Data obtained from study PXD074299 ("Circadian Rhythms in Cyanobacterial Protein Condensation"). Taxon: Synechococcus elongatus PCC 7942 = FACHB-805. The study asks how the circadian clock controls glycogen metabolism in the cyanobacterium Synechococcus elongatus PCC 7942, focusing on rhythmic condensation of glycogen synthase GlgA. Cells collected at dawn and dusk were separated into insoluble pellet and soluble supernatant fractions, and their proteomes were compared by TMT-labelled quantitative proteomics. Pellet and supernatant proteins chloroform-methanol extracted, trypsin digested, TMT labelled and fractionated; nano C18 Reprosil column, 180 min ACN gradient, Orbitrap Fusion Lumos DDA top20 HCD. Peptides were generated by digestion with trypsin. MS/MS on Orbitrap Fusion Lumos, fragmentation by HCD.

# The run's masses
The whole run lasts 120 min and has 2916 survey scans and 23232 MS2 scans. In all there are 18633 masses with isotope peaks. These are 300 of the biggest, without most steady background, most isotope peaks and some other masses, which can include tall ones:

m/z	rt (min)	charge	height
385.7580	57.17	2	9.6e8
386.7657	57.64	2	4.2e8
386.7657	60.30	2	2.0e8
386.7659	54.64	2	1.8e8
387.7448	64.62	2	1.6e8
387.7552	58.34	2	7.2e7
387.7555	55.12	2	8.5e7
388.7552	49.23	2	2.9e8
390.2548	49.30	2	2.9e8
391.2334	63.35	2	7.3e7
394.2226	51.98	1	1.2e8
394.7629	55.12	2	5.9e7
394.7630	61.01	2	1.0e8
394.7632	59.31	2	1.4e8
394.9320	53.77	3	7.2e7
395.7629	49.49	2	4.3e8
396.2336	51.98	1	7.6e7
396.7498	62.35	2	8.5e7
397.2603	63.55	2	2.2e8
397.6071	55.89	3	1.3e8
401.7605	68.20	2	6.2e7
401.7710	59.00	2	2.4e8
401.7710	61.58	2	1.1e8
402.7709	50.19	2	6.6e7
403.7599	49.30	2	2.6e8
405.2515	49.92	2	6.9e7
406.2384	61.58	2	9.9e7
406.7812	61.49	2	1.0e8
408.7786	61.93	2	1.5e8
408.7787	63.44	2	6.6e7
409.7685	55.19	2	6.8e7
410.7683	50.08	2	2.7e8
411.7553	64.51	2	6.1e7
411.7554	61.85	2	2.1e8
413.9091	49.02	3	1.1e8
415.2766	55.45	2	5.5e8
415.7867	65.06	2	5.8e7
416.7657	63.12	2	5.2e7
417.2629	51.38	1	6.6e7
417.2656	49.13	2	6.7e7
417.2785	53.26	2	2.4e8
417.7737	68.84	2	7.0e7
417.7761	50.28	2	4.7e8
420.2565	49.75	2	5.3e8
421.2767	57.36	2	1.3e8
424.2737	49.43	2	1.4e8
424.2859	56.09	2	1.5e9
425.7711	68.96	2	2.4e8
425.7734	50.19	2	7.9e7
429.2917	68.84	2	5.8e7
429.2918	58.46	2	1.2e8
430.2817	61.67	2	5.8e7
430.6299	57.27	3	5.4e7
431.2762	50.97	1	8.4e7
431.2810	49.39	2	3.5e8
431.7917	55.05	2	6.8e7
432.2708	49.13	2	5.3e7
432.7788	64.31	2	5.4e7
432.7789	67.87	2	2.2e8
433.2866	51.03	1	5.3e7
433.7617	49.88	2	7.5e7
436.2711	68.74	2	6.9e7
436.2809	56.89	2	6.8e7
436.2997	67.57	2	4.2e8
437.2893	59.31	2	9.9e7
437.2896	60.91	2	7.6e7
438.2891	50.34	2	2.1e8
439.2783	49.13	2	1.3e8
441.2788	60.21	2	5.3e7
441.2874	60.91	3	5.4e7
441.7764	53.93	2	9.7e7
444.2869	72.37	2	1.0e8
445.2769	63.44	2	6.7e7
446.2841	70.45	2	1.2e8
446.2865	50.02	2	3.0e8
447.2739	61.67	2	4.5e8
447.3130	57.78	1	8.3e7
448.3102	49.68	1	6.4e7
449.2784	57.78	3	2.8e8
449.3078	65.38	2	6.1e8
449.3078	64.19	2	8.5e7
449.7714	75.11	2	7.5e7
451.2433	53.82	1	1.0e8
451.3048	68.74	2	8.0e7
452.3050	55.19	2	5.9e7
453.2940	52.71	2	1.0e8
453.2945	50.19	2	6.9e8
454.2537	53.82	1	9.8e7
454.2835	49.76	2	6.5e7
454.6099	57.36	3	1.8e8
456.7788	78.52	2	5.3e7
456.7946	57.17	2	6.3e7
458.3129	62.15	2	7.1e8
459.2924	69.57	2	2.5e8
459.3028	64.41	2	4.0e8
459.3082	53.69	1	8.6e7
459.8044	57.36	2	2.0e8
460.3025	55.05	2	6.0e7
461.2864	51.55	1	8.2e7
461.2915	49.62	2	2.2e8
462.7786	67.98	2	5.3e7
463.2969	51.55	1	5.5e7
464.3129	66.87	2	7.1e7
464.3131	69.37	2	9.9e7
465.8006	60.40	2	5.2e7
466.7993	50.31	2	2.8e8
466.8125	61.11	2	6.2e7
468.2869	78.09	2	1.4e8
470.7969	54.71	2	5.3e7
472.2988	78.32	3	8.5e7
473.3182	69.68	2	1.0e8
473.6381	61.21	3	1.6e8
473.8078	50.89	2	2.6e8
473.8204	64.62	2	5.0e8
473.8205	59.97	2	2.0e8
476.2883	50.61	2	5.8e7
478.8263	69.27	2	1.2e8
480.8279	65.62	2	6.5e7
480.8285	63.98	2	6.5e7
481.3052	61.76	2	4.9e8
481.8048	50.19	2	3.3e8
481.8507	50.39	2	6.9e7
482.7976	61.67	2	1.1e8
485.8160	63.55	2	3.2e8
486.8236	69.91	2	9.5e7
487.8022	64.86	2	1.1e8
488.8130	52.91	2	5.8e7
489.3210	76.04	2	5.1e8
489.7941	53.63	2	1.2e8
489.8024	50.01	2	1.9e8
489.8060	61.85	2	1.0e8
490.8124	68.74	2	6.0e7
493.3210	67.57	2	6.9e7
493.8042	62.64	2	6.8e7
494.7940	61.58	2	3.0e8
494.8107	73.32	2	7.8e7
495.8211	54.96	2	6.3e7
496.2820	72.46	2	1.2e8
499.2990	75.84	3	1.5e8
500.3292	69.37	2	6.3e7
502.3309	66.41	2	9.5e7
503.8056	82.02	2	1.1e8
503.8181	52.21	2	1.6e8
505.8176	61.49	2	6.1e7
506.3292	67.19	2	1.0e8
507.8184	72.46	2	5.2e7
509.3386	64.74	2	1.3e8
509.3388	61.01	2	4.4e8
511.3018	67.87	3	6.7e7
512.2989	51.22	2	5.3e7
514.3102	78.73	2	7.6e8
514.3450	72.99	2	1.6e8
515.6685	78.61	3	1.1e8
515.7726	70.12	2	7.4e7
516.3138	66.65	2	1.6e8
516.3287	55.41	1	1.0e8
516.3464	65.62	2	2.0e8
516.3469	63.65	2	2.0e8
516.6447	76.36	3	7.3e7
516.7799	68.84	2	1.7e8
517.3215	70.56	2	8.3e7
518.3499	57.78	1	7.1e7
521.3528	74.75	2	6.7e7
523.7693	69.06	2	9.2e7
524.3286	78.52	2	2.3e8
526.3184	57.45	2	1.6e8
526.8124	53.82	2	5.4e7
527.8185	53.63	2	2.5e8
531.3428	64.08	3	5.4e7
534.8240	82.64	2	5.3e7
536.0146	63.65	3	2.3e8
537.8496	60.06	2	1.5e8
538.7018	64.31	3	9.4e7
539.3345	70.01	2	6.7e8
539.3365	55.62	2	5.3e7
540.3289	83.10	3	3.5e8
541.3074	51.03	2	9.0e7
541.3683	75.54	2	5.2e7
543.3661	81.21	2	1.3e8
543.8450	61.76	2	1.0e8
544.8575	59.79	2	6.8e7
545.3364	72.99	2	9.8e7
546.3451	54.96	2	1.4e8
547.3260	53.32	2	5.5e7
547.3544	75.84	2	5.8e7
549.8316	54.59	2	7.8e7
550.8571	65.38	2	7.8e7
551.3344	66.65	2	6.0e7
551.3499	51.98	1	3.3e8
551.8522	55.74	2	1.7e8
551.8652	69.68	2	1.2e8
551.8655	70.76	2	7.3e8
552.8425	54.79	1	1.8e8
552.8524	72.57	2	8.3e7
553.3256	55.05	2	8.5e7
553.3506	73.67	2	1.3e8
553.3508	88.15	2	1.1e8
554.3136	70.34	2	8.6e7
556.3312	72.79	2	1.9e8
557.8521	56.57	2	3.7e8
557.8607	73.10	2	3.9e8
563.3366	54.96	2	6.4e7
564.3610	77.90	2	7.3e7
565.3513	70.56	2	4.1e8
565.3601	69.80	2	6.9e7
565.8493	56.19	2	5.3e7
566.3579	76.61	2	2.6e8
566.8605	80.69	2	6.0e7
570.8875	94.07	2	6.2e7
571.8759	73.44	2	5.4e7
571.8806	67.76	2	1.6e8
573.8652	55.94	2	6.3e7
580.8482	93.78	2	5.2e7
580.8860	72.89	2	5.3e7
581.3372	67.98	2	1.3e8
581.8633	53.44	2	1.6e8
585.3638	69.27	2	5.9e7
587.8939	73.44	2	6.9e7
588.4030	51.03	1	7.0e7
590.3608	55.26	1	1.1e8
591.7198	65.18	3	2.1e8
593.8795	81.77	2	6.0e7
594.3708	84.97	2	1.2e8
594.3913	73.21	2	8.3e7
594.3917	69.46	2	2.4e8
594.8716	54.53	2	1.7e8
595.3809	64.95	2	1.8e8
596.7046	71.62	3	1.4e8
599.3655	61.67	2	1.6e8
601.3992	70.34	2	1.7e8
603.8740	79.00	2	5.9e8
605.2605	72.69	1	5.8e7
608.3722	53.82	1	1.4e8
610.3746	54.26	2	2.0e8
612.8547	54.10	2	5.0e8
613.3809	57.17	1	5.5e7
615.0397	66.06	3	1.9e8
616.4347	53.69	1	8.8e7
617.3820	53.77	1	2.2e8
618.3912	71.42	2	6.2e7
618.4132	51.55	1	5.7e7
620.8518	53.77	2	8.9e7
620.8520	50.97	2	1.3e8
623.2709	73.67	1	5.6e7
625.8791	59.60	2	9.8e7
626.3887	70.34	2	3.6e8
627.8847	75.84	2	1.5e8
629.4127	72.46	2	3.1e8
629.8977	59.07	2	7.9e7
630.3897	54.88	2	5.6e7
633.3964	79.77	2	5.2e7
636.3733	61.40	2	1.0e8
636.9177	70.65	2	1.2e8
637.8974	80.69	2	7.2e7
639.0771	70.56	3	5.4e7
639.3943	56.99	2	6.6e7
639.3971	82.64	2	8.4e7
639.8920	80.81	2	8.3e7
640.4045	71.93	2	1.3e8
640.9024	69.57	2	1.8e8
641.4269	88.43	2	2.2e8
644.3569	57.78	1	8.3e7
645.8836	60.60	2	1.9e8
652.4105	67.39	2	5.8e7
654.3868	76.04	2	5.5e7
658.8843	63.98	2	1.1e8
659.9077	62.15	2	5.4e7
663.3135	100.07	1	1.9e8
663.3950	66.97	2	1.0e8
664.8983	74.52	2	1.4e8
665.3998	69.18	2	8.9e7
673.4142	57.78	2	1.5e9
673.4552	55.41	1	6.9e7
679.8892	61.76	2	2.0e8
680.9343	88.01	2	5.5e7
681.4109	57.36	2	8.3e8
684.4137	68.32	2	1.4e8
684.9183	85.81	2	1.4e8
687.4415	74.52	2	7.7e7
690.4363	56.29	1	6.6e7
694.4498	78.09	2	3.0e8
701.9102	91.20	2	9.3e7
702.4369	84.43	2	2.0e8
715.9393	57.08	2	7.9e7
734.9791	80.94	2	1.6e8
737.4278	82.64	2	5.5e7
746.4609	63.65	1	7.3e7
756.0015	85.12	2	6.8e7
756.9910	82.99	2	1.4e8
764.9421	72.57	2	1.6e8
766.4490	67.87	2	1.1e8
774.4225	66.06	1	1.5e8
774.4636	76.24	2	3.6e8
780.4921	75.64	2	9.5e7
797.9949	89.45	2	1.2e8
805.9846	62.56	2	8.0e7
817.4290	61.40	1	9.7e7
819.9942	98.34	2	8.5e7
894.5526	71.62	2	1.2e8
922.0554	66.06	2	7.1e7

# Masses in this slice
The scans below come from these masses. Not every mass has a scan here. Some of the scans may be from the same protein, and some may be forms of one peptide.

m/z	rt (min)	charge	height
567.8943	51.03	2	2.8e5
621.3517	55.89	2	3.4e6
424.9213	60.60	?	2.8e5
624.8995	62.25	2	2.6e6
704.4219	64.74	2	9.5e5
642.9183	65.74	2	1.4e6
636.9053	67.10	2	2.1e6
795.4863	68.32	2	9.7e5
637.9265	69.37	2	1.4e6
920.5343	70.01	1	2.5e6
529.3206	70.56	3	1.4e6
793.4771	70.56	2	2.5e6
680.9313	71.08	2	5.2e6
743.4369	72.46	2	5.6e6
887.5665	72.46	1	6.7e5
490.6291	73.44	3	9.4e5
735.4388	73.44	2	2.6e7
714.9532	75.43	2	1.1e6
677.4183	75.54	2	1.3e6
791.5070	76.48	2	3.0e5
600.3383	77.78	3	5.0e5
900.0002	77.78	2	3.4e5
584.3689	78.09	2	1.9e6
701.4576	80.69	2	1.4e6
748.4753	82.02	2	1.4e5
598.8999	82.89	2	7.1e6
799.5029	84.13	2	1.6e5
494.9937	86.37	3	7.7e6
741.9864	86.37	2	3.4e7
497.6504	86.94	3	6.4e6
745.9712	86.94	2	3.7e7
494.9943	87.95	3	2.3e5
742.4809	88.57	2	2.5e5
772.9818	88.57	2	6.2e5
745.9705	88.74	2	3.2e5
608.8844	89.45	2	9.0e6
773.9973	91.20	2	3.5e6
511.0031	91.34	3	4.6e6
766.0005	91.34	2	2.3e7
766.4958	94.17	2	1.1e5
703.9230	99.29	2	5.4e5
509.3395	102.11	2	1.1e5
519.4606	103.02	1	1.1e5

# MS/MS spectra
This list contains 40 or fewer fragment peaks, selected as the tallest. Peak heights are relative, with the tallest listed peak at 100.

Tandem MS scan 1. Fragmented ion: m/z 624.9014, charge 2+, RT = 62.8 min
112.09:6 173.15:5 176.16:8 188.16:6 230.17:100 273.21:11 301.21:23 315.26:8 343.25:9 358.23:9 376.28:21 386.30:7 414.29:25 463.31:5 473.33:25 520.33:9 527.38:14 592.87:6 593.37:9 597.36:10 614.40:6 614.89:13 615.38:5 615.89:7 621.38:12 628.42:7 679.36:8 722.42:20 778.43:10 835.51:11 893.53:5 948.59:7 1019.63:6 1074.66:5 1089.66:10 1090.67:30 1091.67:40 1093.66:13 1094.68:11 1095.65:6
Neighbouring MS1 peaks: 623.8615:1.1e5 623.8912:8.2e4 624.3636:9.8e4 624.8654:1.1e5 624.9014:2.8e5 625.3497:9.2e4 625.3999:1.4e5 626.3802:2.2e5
Labelled peaks:
* 230.17 = intact tag
* 414.29 = b2
* 301.21 = b1
* 376.28 = y1
* 722.42 = y5
* 527.38 = b3
* 621.38 = y4
* 273.21 = a1
* 835.51 = y6
* 520.33 = y3
* 948.59 = y7
* 386.30 = a2
* 628.42 = b4
* 463.31 = y2
Ranked matches:
  (+229.16)-ALITTGSK(+229.16) (prob. 99%)

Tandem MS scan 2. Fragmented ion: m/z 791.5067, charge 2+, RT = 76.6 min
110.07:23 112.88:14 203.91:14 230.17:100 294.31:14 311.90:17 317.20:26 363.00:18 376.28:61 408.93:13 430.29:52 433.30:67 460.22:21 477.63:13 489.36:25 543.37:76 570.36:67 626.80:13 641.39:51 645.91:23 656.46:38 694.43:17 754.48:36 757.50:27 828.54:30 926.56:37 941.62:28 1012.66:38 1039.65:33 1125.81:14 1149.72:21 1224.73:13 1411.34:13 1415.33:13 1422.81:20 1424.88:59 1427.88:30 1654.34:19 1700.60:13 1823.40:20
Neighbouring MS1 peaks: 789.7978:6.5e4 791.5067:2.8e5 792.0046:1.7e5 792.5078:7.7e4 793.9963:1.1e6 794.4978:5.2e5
Labelled peaks:
* 230.17 = intact tag
* 543.37 = b3
* 433.30 = y2
* 570.36 = y3
* 376.28 = y1
* 430.29 = b2
* 641.39 = y4
* 656.46 = b4
* 1012.66 = b8
* 926.56 = y7
* 754.48 = y5
* 1039.65 = y8
* 828.54 = b6
* 941.62 = b7
* 757.50 = b5
* 317.20 = b1
* 110.07 = imm. H
* 1149.72 = b9
Ranked matches:
  (+229.16)-SLILTAIAHGK(+229.16) (prob. 99%)

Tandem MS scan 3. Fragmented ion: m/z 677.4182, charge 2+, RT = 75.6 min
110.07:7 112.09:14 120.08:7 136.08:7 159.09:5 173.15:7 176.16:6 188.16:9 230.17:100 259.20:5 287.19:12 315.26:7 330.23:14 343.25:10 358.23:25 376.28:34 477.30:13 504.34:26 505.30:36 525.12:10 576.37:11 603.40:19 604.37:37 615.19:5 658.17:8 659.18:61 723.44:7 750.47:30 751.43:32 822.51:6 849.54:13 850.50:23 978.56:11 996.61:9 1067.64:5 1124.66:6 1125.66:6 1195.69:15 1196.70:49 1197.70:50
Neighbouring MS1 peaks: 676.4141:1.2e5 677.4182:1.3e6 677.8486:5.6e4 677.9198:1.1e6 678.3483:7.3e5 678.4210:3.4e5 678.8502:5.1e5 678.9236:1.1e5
Labelled peaks:
* 230.17 = intact tag
* 604.37 = b4
* 505.30 = b3
* 376.28 = y1
* 751.43 = b5
* 750.47 = y4
* 504.34 = y2
* 358.23 = b2
* 850.50 = b6
* 603.40 = y3
* 330.23 = a2
* 849.54 = y5
* 477.30 = a3
* 287.19 = b1
* 978.56 = b7
* 576.37 = a4
* 996.61 = y6
* 120.08 = imm. F
* 723.44 = a5
* 822.51 = a6
* 259.20 = a1
* 1067.64 = y7
Ranked matches:
  (+229.16)-GAFVFVQK(+229.16) (prob. 99%)

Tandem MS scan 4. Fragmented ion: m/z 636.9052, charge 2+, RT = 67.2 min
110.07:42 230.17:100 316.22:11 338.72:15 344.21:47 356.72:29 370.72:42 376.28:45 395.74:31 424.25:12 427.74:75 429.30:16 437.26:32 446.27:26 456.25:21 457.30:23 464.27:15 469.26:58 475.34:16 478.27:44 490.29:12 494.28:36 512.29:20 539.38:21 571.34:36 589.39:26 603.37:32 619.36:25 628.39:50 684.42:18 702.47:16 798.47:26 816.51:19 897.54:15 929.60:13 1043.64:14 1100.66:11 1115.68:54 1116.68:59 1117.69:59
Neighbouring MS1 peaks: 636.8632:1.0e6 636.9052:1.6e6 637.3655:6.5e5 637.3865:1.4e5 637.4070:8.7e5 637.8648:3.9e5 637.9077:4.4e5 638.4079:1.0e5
Labelled peaks:
* 230.17 = intact tag
* 628.39 = precursor-17^2
* 344.21 = b1
* 376.28 = y1
* 571.34 = b3
* 589.39 = y3
* 798.47 = b5
* 457.30 = b2
* 816.51 = y5
* 684.42 = b4
* 702.47 = y4
* 475.34 = y2
* 429.30 = a2
* 897.54 = b6
* 929.60 = y6
* 316.22 = a1
Ranked matches:
  (+229.16)-NLNLNVK(+229.16) (prob. 99%)

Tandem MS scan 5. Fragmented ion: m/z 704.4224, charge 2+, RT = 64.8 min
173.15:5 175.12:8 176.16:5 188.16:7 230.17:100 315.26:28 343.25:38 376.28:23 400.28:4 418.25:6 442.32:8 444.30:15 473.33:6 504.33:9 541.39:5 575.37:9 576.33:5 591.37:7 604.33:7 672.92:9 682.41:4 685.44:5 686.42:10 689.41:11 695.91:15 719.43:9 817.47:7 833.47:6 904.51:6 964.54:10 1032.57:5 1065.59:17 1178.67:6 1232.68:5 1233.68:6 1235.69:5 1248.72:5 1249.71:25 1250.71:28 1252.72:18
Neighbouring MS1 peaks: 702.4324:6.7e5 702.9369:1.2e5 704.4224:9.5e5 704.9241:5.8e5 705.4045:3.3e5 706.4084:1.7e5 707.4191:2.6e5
Labelled peaks:
* 230.17 = intact tag
* 343.25 = b1
* 315.26 = a1
* 376.28 = y1
* 1065.59 = y7
* 444.30 = b2
* 695.91 = precursor-17^2
* 689.41 = y4
* 964.54 = y6
* 575.37 = y3
* 504.33 = y2
* 719.43 = b4
* 591.37 = b3
* 817.47 = y5
* 833.47 = b5
* 904.51 = b6
* 1032.57 = b7
Ranked matches:
  (+229.16)-ITFQNAQK(+229.16) (prob. 99%)

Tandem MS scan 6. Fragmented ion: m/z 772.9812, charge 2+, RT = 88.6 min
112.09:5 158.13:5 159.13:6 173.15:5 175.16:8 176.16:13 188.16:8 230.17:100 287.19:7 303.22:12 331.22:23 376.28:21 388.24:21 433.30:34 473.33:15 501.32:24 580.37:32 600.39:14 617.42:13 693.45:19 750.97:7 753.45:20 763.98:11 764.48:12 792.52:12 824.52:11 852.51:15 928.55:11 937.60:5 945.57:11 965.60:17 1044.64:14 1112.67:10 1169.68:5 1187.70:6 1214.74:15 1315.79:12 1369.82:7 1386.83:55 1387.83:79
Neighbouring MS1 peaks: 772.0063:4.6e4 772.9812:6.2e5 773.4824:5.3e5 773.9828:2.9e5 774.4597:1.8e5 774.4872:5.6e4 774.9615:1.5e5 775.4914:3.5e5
Labelled peaks: nothing assigned
Ranked matches: unidentified

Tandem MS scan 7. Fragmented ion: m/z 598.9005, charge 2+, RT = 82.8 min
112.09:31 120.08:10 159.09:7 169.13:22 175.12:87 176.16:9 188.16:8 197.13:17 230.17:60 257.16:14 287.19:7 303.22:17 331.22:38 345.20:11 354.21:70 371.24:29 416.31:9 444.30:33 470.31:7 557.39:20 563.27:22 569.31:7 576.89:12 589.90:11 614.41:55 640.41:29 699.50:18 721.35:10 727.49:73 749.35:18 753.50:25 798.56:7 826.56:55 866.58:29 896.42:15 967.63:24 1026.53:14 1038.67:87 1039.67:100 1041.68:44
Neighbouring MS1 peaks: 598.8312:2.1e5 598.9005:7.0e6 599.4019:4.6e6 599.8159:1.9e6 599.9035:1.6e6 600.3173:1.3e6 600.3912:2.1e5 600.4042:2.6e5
Labelled peaks:
* 175.12 = y1
* 727.49 = b5
* 354.21 = y3-17
* 230.17 = intact tag
* 826.56 = b6
* 614.41 = b4
* 331.22 = b1
* 444.30 = b2
* 112.09 = imm. R-17
* 640.41 = y6
* 866.58 = y8
* 371.24 = y3
* 753.50 = y7
* 169.13 = internal-VP-28
* 557.39 = b3
* 699.50 = a5
* 197.13 = internal-VP
* 303.22 = a1
* 257.16 = y2-17
* 589.90 = precursor-18^2
* 416.31 = a2
* 470.31 = y4
* 798.56 = a6
Ranked matches:
  (+229.16)-TLLGLVPVR (prob. 99%)

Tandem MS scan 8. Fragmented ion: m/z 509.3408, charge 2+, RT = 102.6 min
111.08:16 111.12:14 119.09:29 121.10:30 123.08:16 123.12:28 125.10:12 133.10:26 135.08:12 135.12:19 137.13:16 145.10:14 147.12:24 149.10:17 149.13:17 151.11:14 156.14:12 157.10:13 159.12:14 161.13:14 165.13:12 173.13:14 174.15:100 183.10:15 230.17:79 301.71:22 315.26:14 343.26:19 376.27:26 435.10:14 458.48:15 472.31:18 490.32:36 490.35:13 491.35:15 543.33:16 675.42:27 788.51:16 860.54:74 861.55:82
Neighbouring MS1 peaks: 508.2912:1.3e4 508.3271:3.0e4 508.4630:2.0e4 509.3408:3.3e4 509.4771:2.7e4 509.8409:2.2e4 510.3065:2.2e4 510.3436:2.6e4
Labelled peaks: nothing assigned
Ranked matches: unidentified

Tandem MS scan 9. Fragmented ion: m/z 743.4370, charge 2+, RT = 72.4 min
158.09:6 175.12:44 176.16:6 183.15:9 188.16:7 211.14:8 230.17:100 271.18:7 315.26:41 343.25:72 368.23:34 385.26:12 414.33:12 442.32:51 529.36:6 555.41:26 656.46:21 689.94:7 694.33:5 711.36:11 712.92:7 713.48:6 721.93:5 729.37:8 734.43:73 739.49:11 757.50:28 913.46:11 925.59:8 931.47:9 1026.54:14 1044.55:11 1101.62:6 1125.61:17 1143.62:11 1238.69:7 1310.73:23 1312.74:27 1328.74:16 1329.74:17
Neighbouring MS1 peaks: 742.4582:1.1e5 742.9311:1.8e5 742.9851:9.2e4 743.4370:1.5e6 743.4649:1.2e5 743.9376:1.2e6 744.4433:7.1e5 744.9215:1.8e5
Labelled peaks:
* 230.17 = intact tag
* 734.43 = precursor-18^2
* 343.25 = b1
* 442.32 = b2
* 175.12 = y1
* 315.26 = a1
* 368.23 = y3-17
* 757.50 = b5
* 555.41 = b3
* 656.46 = b4
* 1125.61 = y10-18
* 1026.54 = y9-18
* 414.33 = a2
* 385.26 = y3
* 1143.62 = y10
* 913.46 = y8-18
* 739.49 = b5-18
* 1044.55 = y9
* 183.15 = internal-PL-28
* 931.47 = y8
* 211.14 = internal-PL
* 729.37 = y6
* 271.18 = y2-17
* 1101.62 = b8
* 158.09 = y1-17
Ranked matches:
  (+229.16)-LVLTTP(+15.99)AC(+57.02)PLR (prob. 75%)
  none of these (prob. 25%)

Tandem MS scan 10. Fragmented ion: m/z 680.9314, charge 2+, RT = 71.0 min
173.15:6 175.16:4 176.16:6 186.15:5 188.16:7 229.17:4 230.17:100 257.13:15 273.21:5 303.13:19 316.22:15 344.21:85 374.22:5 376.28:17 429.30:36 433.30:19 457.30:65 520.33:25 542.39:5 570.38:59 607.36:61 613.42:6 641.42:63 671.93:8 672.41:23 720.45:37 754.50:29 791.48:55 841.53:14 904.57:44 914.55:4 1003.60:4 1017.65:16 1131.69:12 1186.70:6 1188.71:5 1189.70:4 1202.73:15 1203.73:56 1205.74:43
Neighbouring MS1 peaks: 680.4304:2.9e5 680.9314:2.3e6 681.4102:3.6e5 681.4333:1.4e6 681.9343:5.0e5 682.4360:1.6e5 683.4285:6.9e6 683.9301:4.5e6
Labelled peaks:
* 230.17 = intact tag
* 344.21 = b1
* 457.30 = b2
* 641.42 = b4
* 607.36 = y4
* 570.38 = b3
* 791.48 = y6
* 904.57 = y7
* 720.45 = y5
* 429.30 = a2
* 754.50 = b5
* 520.33 = y3
* 672.41 = precursor-17^2
* 433.30 = y2
* 376.28 = y1
* 1017.65 = y8
* 316.22 = a1
* 841.53 = b6
* 671.93 = precursor-18^2
* 613.42 = a4
* 542.39 = a3
Ranked matches:
  (+229.16)-NILAISSGK(+229.16) (prob. 99%)

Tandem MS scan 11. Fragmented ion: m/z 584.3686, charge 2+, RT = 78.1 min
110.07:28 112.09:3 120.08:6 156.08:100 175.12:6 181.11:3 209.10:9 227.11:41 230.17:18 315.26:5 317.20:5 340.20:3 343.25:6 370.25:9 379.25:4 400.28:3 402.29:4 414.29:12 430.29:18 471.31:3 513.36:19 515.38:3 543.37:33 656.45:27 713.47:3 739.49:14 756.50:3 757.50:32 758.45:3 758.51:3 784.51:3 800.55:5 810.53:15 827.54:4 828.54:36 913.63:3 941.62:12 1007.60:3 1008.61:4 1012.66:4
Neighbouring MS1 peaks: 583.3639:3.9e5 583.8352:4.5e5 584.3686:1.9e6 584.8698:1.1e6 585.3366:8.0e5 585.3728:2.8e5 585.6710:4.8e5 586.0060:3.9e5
Relative to scan 2, the neutral mass is about 414.28 Da lighter. Shared peaks include scan 2's b1, b2, b3, b4, b5, b6, b7 and b8. Moved by the same mass: scan 2's y3 to 156.08 (y1 here), y4 to 227.11 (y2 here), y5 to 340.20 (y3 here).
Labelled peaks:
* 156.08 = y1
* 227.11 = y2
* 828.54 = b6
* 543.37 = b3
* 757.50 = b5
* 110.07 = imm. H
* 656.45 = b4
* 430.29 = b2
* 230.17 = intact tag
* 810.53 = b6-18
* 739.49 = b5-18
* 941.62 = b7
* 209.10 = y2-18
* 317.20 = b1
* 800.55 = a6
* 1012.66 = b8
* 402.29 = a2
* 758.51 = b5 M+1
* 913.63 = a7
* 515.38 = a3
* 340.20 = y3
Ranked matches:
  (+229.16)-SLILTAIAH (prob. 99%)

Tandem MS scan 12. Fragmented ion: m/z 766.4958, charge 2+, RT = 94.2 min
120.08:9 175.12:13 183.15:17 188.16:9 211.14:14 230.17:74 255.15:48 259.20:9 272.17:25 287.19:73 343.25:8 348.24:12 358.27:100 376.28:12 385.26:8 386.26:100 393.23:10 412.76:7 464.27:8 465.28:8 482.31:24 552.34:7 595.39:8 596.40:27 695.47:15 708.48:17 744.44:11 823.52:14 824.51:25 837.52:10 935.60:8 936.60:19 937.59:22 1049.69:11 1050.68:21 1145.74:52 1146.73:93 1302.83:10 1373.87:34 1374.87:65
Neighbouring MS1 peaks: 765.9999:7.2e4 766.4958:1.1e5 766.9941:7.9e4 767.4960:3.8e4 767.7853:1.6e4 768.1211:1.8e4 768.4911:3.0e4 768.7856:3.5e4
Labelled peaks:
* 358.27 = a2
* 386.26 = b2
* 1146.73 = y10
* 230.17 = intact tag
* 287.19 = b1
* 255.15 = y2-17
* 596.40 = b4
* 824.51 = b6
* 272.17 = y2
* 482.31 = y4
* 937.59 = b7
* 1050.68 = b8
* 183.15 = internal-PI-28
* 708.48 = y6
* 695.47 = b5
* 211.14 = internal-PI
* 175.12 = y1
* 837.52 = y7
* 259.20 = a1
* 595.39 = y5
* 385.26 = y3
* 465.28 = y4-17
* 552.34 = internal-PIVQ(+0.98)L
Ranked matches:
  (+229.16)-GVPIVQ(+0.98)LLPIPR (prob. 99%)

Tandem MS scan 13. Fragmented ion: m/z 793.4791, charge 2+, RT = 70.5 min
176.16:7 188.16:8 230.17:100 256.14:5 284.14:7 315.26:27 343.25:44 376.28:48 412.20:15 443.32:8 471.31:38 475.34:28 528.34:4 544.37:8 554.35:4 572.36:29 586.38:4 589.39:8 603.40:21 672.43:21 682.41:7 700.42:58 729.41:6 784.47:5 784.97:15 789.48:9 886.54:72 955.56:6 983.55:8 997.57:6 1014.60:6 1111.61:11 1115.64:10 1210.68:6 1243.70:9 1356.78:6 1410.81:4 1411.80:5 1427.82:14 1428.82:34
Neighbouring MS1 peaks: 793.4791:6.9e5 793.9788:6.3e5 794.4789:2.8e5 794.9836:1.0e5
Labelled peaks:
* 230.17 = intact tag
* 886.54 = y5
* 700.42 = b4
* 376.28 = y1
* 343.25 = b1
* 471.31 = b2
* 572.36 = b3
* 475.34 = y2
* 315.26 = a1
* 672.43 = a4
* 603.40 = y3
* 412.20 = internal-QPW
* 784.97 = precursor-17^2
* 1111.61 = b7
* 1115.64 = y7
* 789.48 = y4
* 1243.70 = y8
* 544.37 = a3
* 983.55 = b6
* 443.32 = a2
* 284.14 = internal-PW
* 682.41 = b4-18
* 1014.60 = y6
* 1210.68 = b8
* 997.57 = y6-17
* 955.56 = a6
* 256.14 = internal-PW-28
* 784.47 = precursor-18^2
* 586.38 = y3-17
* 554.35 = b3-18
Ranked matches:
  (+229.16)-LQTQPWQVK(+229.16) (prob. 99%)

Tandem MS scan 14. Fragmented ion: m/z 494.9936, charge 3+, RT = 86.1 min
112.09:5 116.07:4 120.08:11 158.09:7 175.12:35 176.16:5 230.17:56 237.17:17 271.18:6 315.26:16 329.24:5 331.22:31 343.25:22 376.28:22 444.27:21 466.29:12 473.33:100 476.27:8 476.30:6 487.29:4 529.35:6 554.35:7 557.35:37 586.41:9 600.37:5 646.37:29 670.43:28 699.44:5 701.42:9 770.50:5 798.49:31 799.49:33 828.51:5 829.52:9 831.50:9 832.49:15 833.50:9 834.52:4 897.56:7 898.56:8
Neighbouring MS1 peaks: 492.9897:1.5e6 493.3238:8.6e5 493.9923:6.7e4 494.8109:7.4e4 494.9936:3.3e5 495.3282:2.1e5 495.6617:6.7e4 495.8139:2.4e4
Labelled peaks:
* 473.33 = y2
* 230.17 = intact tag
* 557.35 = b3
* 798.49 = b5
* 670.43 = b4
* 376.28 = y1
* 444.27 = b2
* 237.17 = y2^2
* 586.41 = y3
* 898.56 = b6 M+1
* 897.56 = b6
* 529.35 = a3
* 770.50 = a5
* 329.24 = b1
Ranked matches:
  (+229.16)-VDILQVLPK(+229.16) (prob. 99%)

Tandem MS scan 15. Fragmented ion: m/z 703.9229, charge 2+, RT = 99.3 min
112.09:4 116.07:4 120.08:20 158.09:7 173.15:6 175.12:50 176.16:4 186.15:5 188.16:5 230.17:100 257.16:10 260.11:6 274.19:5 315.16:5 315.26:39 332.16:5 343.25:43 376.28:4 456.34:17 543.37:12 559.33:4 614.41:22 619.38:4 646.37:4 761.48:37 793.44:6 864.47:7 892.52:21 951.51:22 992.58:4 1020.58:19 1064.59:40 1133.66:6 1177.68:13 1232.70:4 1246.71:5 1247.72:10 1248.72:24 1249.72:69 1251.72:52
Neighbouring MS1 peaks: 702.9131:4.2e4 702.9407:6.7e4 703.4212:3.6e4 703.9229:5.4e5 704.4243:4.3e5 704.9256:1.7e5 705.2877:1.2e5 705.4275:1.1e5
Labelled peaks:
* 230.17 = intact tag
* 175.12 = y1
* 343.25 = b1
* 1064.59 = y9
* 315.26 = a1
* 761.48 = b5
* 614.41 = b4
* 951.51 = y8
* 892.52 = b6
* 120.08 = imm. F
* 1020.58 = b7
* 456.34 = b2
* 543.37 = b3
* 257.16 = y2-17
* 864.47 = y7
* 158.09 = y1-17
* 260.11 = internal-MQ
* 793.44 = y6
* 1133.66 = b8
* 274.19 = y2
* 646.37 = y5
* 112.09 = imm. R-17
* 992.58 = a7
Ranked matches:
  (+229.16)-ILSAFMQIVR (prob. 99%)

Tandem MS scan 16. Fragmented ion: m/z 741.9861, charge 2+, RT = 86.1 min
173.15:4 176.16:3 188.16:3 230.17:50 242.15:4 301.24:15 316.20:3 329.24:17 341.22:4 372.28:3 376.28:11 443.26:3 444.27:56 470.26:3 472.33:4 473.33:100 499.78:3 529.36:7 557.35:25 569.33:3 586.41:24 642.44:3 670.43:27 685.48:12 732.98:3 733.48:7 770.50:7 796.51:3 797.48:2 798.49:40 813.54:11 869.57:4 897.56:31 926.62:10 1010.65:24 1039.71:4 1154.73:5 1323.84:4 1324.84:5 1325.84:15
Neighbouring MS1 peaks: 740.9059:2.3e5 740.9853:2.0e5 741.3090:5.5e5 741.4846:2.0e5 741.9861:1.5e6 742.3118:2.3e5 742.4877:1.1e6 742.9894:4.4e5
The same neutral mass as scan 14, in a different charge state and at about the same time. Recurring here: that scan's b2, b3, b4, b5, b6, y1, y2 and y3.
Labelled peaks:
* 473.33 = y2
* 444.27 = b2
* 230.17 = intact tag
* 798.49 = b5
* 897.56 = b6
* 670.43 = b4
* 557.35 = b3
* 1010.65 = b7
* 586.41 = y3
* 329.24 = b1
* 301.24 = a1
* 685.48 = y4
* 813.54 = y5
* 376.28 = y1
* 926.62 = y6
* 733.48 = precursor-17^2
* 770.50 = a5
* 529.36 = a3
* 1154.73 = y8
* 1039.71 = y7
* 242.15 = internal-LQ
* 869.57 = a6
* 341.22 = internal-LQV
* 470.26 = internal-DILQ
* 642.44 = a4
* 732.98 = precursor-18^2
* 796.51 = y5-17
Ranked matches:
  (+229.16)-VDILQVLPK(+229.16) (prob. 99%)

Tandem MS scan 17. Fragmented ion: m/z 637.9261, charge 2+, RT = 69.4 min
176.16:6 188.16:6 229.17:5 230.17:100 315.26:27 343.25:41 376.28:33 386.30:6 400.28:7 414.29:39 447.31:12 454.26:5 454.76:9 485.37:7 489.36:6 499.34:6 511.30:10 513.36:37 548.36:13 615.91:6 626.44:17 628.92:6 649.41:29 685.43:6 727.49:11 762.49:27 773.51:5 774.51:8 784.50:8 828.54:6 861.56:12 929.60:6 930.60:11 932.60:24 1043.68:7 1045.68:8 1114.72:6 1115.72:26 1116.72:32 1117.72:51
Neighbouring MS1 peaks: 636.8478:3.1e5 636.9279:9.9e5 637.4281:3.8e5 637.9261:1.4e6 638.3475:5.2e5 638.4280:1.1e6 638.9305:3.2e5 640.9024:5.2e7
Labelled peaks:
* 230.17 = intact tag
* 343.25 = b1
* 414.29 = b2
* 513.36 = b3
* 376.28 = y1
* 649.41 = y4
* 762.49 = y5
* 315.26 = a1
* 932.60 = y7
* 626.44 = b4
* 548.36 = y3
* 447.31 = y2
* 861.56 = y6
* 727.49 = b5
* 485.37 = a3
* 628.92 = precursor-18^2
* 828.54 = b6
* 386.30 = a2
Ranked matches:
  (+229.16)-LAVITTAK(+229.16) (prob. 99%)

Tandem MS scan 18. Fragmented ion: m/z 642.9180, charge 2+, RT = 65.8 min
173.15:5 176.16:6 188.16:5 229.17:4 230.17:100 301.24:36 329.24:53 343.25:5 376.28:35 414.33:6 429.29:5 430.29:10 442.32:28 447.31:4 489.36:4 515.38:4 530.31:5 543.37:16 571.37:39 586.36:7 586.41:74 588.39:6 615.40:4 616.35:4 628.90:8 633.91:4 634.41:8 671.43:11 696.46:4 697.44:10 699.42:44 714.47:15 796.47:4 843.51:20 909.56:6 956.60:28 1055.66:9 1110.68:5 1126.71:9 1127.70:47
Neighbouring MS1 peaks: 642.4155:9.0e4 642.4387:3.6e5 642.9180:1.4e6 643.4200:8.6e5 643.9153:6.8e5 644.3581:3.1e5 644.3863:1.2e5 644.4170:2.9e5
Labelled peaks:
* 230.17 = intact tag
* 586.41 = y3
* 329.24 = b1
* 699.42 = b4
* 571.37 = b3
* 301.24 = a1
* 376.28 = y1
* 442.32 = b2
* 956.60 = y6
* 843.51 = y5
* 543.37 = a3
* 714.47 = y4
* 671.43 = a4
* 697.44 = y4-17
* 634.41 = precursor-17^2
* 909.56 = b6
* 414.33 = a2
* 489.36 = y2
* 633.91 = precursor-18^2
* 696.46 = y4-18
* 796.47 = b5
Ranked matches:
  (+229.16)-VIEQPLK(+229.16) (prob. 99%)

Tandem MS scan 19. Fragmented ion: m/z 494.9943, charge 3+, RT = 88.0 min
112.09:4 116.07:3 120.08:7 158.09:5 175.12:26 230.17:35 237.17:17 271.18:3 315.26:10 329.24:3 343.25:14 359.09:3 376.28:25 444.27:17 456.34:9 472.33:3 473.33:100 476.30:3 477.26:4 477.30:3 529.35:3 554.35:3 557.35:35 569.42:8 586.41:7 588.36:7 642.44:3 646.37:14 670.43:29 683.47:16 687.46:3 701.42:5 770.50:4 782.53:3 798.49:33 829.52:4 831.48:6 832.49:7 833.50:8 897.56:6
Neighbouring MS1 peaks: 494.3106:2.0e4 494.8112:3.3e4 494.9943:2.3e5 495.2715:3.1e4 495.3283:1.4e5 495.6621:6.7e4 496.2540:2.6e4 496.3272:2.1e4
The same precursor as scan 14, but 2 min later. The peaks in common include scan 14's b3, b4, b5, b6, y1, y2, y2^2 and y3.
Labelled peaks:
* 473.33 = y2
* 230.17 = intact tag
* 557.35 = b3
* 798.49 = b5
* 670.43 = b4
* 376.28 = y1
* 444.27 = b2
* 237.17 = y2^2
* 586.41 = y3
* 897.56 = b6
* 770.50 = a5
* 529.35 = a3
* 329.24 = b1
* 642.44 = a4
Ranked matches:
  (+229.16)-VDILQVLPK(+229.16) (prob. 99%)

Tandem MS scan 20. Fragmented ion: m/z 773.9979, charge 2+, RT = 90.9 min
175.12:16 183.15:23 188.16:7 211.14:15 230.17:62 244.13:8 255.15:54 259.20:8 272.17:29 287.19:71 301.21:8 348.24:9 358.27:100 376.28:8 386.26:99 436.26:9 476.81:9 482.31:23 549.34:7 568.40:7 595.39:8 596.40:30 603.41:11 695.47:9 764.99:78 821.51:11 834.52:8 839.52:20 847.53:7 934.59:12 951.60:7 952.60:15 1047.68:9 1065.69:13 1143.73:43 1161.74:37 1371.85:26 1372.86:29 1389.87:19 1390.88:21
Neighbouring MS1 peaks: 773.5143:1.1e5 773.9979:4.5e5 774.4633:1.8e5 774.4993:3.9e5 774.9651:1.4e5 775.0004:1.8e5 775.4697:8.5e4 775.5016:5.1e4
Labelled peaks: nothing assigned
Ranked matches: none found

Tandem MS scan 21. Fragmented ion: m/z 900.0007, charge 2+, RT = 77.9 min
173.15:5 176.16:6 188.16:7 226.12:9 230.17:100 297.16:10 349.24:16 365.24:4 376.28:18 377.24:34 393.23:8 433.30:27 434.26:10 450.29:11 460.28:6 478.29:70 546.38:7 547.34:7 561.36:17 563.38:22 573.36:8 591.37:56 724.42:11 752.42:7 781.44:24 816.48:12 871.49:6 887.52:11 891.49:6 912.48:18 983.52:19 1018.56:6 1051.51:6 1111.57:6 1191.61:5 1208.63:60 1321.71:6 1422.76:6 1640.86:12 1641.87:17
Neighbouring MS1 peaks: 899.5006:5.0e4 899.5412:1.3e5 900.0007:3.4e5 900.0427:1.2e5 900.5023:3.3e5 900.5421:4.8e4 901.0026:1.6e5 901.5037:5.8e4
Labelled peaks:
* 230.17 = intact tag
* 478.29 = b2
* 1208.63 = y9
* 591.37 = b3
* 377.24 = b1
* 433.30 = y2
* 781.44 = y5
* 563.38 = a3
* 983.52 = y7
* 376.28 = y1
* 912.48 = y6
* 561.36 = y3
* 349.24 = a1
* 816.48 = b5
* 450.29 = a2
* 887.52 = b6
* 724.42 = y4
* 297.16 = internal-PQA
* 226.12 = internal-PQ
* 573.36 = b3-18
* 891.49 = precursor-17^2
* 1111.57 = y8
* 1422.76 = y11
* 1018.56 = b7
* 1321.71 = y10
* 460.28 = b2-18
* 1191.61 = y9-17
Ranked matches:
  (+229.16)-FTLPQAMGYQGK(+229.16) (prob. 99%)

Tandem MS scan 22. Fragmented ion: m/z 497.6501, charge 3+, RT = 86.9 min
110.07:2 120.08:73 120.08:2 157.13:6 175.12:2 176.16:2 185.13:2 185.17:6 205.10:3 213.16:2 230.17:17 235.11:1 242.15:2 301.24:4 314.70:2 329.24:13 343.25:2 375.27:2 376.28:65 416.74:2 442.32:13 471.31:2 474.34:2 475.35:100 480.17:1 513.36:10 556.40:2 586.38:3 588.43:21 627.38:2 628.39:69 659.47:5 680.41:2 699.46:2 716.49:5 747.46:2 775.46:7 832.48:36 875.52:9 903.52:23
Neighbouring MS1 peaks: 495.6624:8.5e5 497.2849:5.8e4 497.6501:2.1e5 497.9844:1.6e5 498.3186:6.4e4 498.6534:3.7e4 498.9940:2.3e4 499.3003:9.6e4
Labelled peaks:
* 475.35 = y2
* 120.08 = imm. F
* 628.39 = b4
* 376.28 = y1
* 832.48 = b6
* 903.52 = b7
* 588.43 = y3
* 230.17 = intact tag
* 329.24 = b1
* 442.32 = b2
* 513.36 = b3
* 875.52 = a7
* 775.46 = b5
* 157.13 = internal-LA-28
* 185.17 = internal-IV-28
* 716.49 = y5
* 659.47 = y4
* 301.24 = a1
* 205.10 = internal-FG
* 185.13 = internal-LA
* 747.46 = a5
* 213.16 = internal-IV
* 699.46 = y5-17
* 242.15 = internal-GAI
Ranked matches:
  (+229.16)-VLADFGAIVK(+229.16) (prob. 99%)

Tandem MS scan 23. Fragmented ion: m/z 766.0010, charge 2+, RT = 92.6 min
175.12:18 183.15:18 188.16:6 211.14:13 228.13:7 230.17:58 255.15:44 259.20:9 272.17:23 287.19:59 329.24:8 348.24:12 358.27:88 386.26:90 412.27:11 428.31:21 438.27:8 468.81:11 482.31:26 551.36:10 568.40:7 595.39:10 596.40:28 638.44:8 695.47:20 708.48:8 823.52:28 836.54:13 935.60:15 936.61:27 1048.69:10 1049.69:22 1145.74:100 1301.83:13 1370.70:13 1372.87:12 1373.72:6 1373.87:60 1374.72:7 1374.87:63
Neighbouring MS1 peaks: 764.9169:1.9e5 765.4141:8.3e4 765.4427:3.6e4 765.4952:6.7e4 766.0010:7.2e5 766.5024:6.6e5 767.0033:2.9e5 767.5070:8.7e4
Against scan 12, the neutral mass is about 0.99 Da lighter. Recurring here: that scan's b2, b4, b5, y1, y2, y4, y5 and y6. Moved by the same mass: scan 12's b6 to 823.52, b7 to 936.61, b8 to 1049.69, y7 to 836.54, y10 to 1145.74.
Labelled peaks:
* 1145.74 = y10
* 386.26 = b2
* 358.27 = a2
* 287.19 = b1
* 230.17 = intact tag
* 255.15 = y2-17
* 596.40 = b4
* 823.52 = b6
* 936.61 = b7
* 482.31 = y4
* 272.17 = y2
* 1049.69 = b8
* 695.47 = b5
* 175.12 = y1
* 183.15 = internal-PI-28
* 935.60 = y8
* 211.14 = internal-PI
* 836.54 = y7
* 551.36 = internal-PIVQL
* 1048.69 = y9
* 595.39 = y5
* 259.20 = a1
* 708.48 = y6
* 438.27 = internal-PIVQ
* 228.13 = internal-VQ
* 568.40 = a4
Ranked matches:
  (+229.16)-GVPIVQLLPIPR (prob. 99%)

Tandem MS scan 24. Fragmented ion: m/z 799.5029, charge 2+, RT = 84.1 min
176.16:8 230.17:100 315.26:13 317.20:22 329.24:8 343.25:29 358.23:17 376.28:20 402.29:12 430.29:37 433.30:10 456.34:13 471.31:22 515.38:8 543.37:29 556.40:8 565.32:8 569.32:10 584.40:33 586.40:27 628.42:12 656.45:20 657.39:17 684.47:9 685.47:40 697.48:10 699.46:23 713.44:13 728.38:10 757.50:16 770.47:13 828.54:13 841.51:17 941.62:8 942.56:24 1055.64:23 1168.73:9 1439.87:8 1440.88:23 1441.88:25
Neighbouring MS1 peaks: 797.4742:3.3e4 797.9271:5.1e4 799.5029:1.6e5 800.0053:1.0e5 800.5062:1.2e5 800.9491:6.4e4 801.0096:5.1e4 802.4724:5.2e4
Compared with scan 2, the neutral mass is about 15.99 Da heavier. The peaks in common include scan 2's b2, b3, b4, b5, b6, b7, y1 and y2. Moved by the same mass: scan 2's y4 to 657.39, y5 to 770.47, y7 to 942.56, y8 to 1055.64.
Labelled peaks:
* 230.17 = intact tag
* 430.29 = b2
* 543.37 = b3
* 942.56 = y7
* 1055.64 = y8
* 317.20 = b1
* 376.28 = y1
* 656.45 = b4
* 841.51 = y6
* 657.39 = y4
* 757.50 = b5
* 770.47 = y5
* 828.54 = b6
* 402.29 = a2
* 433.30 = y2
* 569.32 = y3-17
* 1168.73 = y9
* 941.62 = b7
* 515.38 = a3
Ranked matches:
  (+229.16)-SLILTAIAH(+15.99)GK(+229.16) (prob. 75%)
  none of these (prob. 25%)

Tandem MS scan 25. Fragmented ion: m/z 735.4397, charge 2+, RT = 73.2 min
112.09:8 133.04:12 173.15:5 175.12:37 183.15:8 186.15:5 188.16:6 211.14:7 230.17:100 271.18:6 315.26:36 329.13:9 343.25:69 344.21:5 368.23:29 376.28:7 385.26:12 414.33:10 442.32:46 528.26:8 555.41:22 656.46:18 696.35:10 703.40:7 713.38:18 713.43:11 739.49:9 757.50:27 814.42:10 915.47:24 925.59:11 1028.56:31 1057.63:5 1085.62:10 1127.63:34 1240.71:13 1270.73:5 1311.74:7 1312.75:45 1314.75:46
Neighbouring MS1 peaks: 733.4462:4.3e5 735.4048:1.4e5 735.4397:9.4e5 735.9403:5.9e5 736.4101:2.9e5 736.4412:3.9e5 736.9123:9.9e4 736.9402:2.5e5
Labelled peaks:
* 230.17 = intact tag
* 343.25 = b1
* 442.32 = b2
* 175.12 = y1
* 315.26 = a1
* 1127.63 = y10
* 1028.56 = y9
* 368.23 = y3-17
* 757.50 = b5
* 915.47 = y8
* 555.41 = b3
* 656.46 = b4
* 713.38 = y6
* 385.26 = y3
* 133.04 = imm. C(cam)
* 925.59 = b7
* 1085.62 = b8
* 814.42 = y7
* 696.35 = y6-17
* 414.33 = a2
* 329.13 = internal-PAC(+57.02)
* 739.49 = b5-18
* 183.15 = internal-PL-28
* 112.09 = imm. R-17
* 528.26 = y4-17
* 211.14 = internal-PL
* 271.18 = y2-17
* 1057.63 = a8
Ranked matches:
  (+229.16)-LVLTTPAC(+57.02)PLR (prob. 99%)

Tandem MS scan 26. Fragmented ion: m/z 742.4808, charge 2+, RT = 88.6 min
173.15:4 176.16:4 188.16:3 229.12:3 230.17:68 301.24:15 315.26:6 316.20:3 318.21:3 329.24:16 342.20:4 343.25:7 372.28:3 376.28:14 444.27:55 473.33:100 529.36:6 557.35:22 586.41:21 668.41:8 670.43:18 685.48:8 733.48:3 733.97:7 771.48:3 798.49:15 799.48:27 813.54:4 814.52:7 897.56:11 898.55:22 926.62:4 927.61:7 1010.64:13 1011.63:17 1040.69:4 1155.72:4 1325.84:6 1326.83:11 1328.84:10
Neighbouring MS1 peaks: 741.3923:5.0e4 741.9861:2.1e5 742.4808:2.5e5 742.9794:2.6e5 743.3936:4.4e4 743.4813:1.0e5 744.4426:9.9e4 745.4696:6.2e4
Relative to scan 19, this peptide measures about 0.99 Da heavier. The peaks in common include scan 19's b1, b2, b3, b4, y1, y2 and y3. Shifted by that mass: scan 19's b5 to 799.48, b6 to 898.55.
Labelled peaks:
* 473.33 = y2
* 230.17 = intact tag
* 444.27 = b2
* 799.48 = b5
* 557.35 = b3
* 898.55 = b6
* 586.41 = y3
* 670.43 = b4
* 1011.63 = b7
* 329.24 = b1
* 301.24 = a1
* 376.28 = y1
* 685.48 = y4
* 814.52 = y5
* 927.61 = y6
* 529.36 = a3
* 1155.72 = y8
* 342.20 = internal-DIL
* 1040.69 = y7
* 733.48 = precursor-18^2
* 771.48 = a5
* 229.12 = internal-DI
Ranked matches:
  (+229.16)-VDILQ(+0.98)VLPK(+229.16) (prob. 99%)

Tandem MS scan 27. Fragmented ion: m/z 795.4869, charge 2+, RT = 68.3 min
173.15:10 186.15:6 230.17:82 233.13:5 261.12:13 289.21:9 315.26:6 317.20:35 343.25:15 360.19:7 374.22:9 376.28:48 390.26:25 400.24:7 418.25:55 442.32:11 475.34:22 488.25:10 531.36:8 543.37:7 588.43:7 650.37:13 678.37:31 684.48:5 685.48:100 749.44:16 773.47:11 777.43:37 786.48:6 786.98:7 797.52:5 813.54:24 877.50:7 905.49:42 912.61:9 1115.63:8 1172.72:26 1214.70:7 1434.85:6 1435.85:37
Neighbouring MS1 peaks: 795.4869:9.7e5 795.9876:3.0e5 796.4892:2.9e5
Labelled peaks:
* 685.48 = y4
* 230.17 = intact tag
* 418.25 = b2
* 376.28 = y1
* 905.49 = b6
* 777.43 = b5
* 317.20 = b1
* 678.37 = b4
* 1172.72 = y8
* 390.26 = a2
* 813.54 = y5
* 475.34 = y2
* 749.44 = a5
* 650.37 = a4
* 261.12 = internal-PY
* 488.25 = internal-PYVQ
* 912.61 = y6
* 289.21 = a1
* 1115.63 = b8
* 360.19 = internal-PYV
* 877.50 = a6
* 400.24 = b2-18
* 1214.70 = b9
* 786.98 = precursor-17^2
* 588.43 = y3
* 786.48 = precursor-18^2
* 233.13 = internal-PY-28
Ranked matches:
  (+229.16)-STPYVQPLVK(+229.16) (prob. 99%)

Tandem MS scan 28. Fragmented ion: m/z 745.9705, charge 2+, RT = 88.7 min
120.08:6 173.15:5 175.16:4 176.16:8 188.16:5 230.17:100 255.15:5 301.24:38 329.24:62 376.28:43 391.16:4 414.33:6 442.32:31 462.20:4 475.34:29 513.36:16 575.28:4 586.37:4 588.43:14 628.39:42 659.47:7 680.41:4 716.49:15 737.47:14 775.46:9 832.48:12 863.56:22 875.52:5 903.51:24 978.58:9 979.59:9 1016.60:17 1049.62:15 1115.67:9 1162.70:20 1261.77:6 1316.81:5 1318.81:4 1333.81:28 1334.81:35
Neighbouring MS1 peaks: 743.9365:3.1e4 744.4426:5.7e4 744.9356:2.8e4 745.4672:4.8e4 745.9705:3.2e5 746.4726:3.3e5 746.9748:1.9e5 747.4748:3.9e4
Same neutral mass as scan 22, at another charge, but 2 min later. The peaks in common include scan 22's b5, b6, b7, y1, y2, y3, y4 and y5.
Labelled peaks:
* 230.17 = intact tag
* 329.24 = b1
* 376.28 = y1
* 628.39 = b4
* 301.24 = a1
* 442.32 = b2
* 475.34 = y2
* 903.51 = b7
* 863.56 = y6
* 1162.70 = y9
* 1016.60 = b8
* 513.36 = b3
* 716.49 = y5
* 1049.62 = y8
* 588.43 = y3
* 832.48 = b6
* 775.46 = b5
* 1115.67 = b9
* 979.59 = y7 M+1
* 978.58 = y7
* 659.47 = y4
* 414.33 = a2
* 120.08 = imm. F
* 875.52 = a7
* 391.16 = internal-ADFG
Ranked matches:
  (+229.16)-VLADFGAIVK(+229.16) (prob. 99%)

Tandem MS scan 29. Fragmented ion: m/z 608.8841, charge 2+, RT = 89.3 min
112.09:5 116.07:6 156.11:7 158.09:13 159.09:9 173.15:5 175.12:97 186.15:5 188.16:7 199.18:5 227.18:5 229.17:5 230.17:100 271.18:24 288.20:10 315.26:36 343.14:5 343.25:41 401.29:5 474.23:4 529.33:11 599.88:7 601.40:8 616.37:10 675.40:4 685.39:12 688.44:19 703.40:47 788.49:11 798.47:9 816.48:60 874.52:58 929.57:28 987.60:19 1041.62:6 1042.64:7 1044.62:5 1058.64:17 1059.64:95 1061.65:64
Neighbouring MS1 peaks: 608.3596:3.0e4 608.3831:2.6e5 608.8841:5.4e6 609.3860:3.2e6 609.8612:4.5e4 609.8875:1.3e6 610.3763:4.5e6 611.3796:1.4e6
Labelled peaks:
* 230.17 = intact tag
* 175.12 = y1
* 816.48 = b5
* 874.52 = y7
* 703.40 = b4
* 343.25 = b1
* 315.26 = a1
* 929.57 = b6
* 271.18 = y2-17
* 688.44 = y6
* 158.09 = y1-17
* 685.39 = b4-18
* 788.49 = a5
* 529.33 = b2
* 288.20 = y2
* 616.37 = b3
* 159.09 = imm. W
* 798.47 = b5-18
* 601.40 = y5
* 599.88 = precursor-18^2
* 199.18 = internal-LI-28
* 112.09 = imm. R-17
* 227.18 = internal-LI
* 401.29 = y3
* 474.23 = internal-WSSL
* 675.40 = a4
Ranked matches:
  (+229.16)-IWSSLILR (prob. 99%)

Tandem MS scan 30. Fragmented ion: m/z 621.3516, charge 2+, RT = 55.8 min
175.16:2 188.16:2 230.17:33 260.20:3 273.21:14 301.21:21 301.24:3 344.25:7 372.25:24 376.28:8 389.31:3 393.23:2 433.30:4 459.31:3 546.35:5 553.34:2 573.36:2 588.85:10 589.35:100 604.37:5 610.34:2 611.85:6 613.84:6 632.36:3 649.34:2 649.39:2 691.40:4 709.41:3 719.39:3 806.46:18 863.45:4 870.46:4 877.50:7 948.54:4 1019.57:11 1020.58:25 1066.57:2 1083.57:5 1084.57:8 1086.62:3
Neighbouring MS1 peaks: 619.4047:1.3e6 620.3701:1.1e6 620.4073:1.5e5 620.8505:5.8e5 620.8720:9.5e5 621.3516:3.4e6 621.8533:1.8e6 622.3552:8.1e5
Labelled peaks:
* 589.35 = precursor-64^2
* 230.17 = intact tag
* 372.25 = b2
* 301.21 = b1
* 806.46 = y5-64
* 273.21 = a1
* 376.28 = y1
* 344.25 = a2
* 877.50 = y6-64
* 546.35 = y3-64
* 604.37 = a4
* 870.46 = y5
* 691.40 = a5
* 459.31 = y2-64
* 632.36 = b4
* 719.39 = b5
* 709.41 = y4-64
* 610.34 = y3
Ranked matches:
  (+229.16)-AAPYSM(+15.99)K(+229.16) (prob. 99%)

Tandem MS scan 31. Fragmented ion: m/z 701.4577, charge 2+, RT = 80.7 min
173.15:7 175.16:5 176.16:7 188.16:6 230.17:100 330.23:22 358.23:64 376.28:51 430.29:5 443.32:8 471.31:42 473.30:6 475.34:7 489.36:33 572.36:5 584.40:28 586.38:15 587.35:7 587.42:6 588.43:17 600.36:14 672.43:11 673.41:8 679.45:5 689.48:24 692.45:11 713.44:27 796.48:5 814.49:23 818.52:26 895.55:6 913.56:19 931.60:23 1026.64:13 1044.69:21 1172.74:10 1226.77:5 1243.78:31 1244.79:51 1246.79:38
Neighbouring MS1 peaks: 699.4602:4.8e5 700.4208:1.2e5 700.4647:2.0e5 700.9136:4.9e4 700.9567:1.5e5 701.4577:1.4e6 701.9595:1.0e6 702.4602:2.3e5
Labelled peaks:
* 230.17 = intact tag
* 358.23 = b1
* 376.28 = y1
* 471.31 = b2
* 489.36 = y2
* 584.40 = b3
* 713.44 = b4
* 818.52 = y5
* 689.48 = y4
* 931.60 = y6
* 814.49 = b5
* 330.23 = a1
* 1044.69 = y7
* 913.56 = b6
* 588.43 = y3
* 1026.64 = b7
* 692.45 = precursor-18^2
* 443.32 = a2
* 895.55 = b6-18
* 796.48 = b5-18
Ranked matches:
  (+229.16)-QLLETVLK(+229.16) (prob. 99%)

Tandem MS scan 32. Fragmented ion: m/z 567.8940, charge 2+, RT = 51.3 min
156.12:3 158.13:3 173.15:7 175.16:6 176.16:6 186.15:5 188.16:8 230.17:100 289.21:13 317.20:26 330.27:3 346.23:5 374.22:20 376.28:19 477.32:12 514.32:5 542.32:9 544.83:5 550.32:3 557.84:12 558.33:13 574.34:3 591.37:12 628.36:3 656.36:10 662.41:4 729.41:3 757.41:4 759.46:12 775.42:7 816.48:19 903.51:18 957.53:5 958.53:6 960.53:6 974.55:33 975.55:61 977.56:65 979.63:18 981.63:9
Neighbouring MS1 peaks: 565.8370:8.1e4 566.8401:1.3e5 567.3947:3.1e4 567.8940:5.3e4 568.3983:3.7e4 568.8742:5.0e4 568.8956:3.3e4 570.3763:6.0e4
Labelled peaks: nothing assigned
Ranked matches: unidentified

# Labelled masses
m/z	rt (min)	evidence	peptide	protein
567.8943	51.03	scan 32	unknown	-
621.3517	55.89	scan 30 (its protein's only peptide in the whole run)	(+229.16)-AAPYSM(+15.99)K(+229.16)	sqdB (rests on one peptide)
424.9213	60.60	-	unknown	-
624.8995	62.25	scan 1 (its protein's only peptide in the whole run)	(+229.16)-ALITTGSK(+229.16)	ndhN (rests on one peptide)
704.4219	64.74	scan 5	(+229.16)-ITFQNAQK(+229.16)	ABC transport system substrate-binding protein (Q31RD6)
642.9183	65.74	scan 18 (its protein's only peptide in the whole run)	(+229.16)-VIEQPLK(+229.16)	Metal dependent phosphohydrolase (Q31KR0) (rests on one peptide)
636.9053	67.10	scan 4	(+229.16)-NLNLNVK(+229.16)	cmpR
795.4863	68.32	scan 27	(+229.16)-STPYVQPLVK(+229.16)	psaL
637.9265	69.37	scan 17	(+229.16)-LAVITTAK(+229.16)	cmpR
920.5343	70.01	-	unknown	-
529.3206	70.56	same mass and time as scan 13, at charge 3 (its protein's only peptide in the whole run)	(+229.16)-LQTQPWQVK(+229.16)	topA (rests on one peptide)
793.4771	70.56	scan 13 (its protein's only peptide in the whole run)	(+229.16)-LQTQPWQVK(+229.16)	topA (rests on one peptide)
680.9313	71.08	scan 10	(+229.16)-NILAISSGK(+229.16)	Iron-sulfur cluster carrier protein (Q31P84)
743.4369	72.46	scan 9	(+229.16)-LVLTTP(+15.99)AC(+57.02)PLR (uncertain)	Iron-sulfur cluster carrier protein (Q31P84), if the peptide is right
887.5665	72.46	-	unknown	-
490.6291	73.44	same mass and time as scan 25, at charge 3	(+229.16)-LVLTTPAC(+57.02)PLR	Iron-sulfur cluster carrier protein (Q31P84)
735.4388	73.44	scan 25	(+229.16)-LVLTTPAC(+57.02)PLR	Iron-sulfur cluster carrier protein (Q31P84)
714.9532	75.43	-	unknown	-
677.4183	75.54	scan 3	(+229.16)-GAFVFVQK(+229.16)	glyS
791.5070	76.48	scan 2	(+229.16)-SLILTAIAHGK(+229.16)	Homoserine dehydrogenase (Q31LE9)
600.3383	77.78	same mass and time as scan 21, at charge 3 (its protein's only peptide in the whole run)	(+229.16)-FTLPQAMGYQGK(+229.16)	Glycosyl transferase family 8 (Q31NR8) (rests on one peptide)
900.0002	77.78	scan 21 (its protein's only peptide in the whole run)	(+229.16)-FTLPQAMGYQGK(+229.16)	Glycosyl transferase family 8 (Q31NR8) (rests on one peptide)
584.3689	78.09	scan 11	(+229.16)-SLILTAIAH	Homoserine dehydrogenase (Q31LE9)
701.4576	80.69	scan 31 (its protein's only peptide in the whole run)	(+229.16)-QLLETVLK(+229.16)	Transporter (Q8GIR6) (rests on one peptide)
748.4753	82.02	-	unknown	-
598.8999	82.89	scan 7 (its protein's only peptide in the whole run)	(+229.16)-TLLGLVPVR	ATPase (Q31Q22) (rests on one peptide)
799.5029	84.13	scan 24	(+229.16)-SLILTAIAH(+15.99)GK(+229.16) (uncertain)	Homoserine dehydrogenase (Q31LE9), if the peptide is right
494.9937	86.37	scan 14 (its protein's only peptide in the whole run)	(+229.16)-VDILQVLPK(+229.16)	comB (rests on one peptide)
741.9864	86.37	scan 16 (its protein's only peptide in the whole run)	(+229.16)-VDILQVLPK(+229.16)	comB (rests on one peptide)
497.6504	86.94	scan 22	(+229.16)-VLADFGAIVK(+229.16)	glyS
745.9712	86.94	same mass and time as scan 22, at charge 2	(+229.16)-VLADFGAIVK(+229.16)	glyS
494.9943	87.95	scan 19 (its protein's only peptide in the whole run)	(+229.16)-VDILQVLPK(+229.16)	comB (rests on one peptide)
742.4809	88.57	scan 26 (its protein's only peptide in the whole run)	(+229.16)-VDILQ(+0.98)VLPK(+229.16)	comB (rests on one peptide)
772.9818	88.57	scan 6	unknown	-
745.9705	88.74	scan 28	(+229.16)-VLADFGAIVK(+229.16)	glyS
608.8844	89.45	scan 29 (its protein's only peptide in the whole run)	(+229.16)-IWSSLILR	Exoribonuclease II (Q31P65) (rests on one peptide)
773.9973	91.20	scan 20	unknown	-
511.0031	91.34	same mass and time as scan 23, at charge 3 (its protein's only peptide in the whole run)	(+229.16)-GVPIVQLLPIPR	gyrA (rests on one peptide)
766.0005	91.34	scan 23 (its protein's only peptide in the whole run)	(+229.16)-GVPIVQLLPIPR	gyrA (rests on one peptide)
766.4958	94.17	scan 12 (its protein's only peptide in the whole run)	(+229.16)-GVPIVQ(+0.98)LLPIPR	gyrA (rests on one peptide)
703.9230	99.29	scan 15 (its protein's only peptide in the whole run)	(+229.16)-ILSAFMQIVR	Phosphate-specific transport system accessory protein PhoU (Q31LX7) (rests on one peptide)
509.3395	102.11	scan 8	unknown	-
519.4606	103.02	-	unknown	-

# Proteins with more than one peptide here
- Scans 2 and 11: 2 peptides of Homoserine dehydrogenase (Synpcc7942_2090, Q31LE9). These scans cover residues 98-108 of its 445 residues. Scan 24 may belong here too.
- Scans 3, 22 and 28: 2 peptides of Glycine--tRNA ligase beta subunit (glyS, Q31SB9). These scans cover residues 110-117 and 717-726 of its 728 residues.
- Scans 4 and 17: 2 peptides of HTH-type transcriptional activator CmpR (cmpR, Q9F1R2). These scans cover residues 98-105 and 214-220 of its 323 residues.
- Scans 10 and 25: 2 peptides of Iron-sulfur cluster carrier protein (Synpcc7942_1105, Q31P84). These scans cover residues 44-54 and 99-107 of its 361 residues. Scan 9 may belong here too.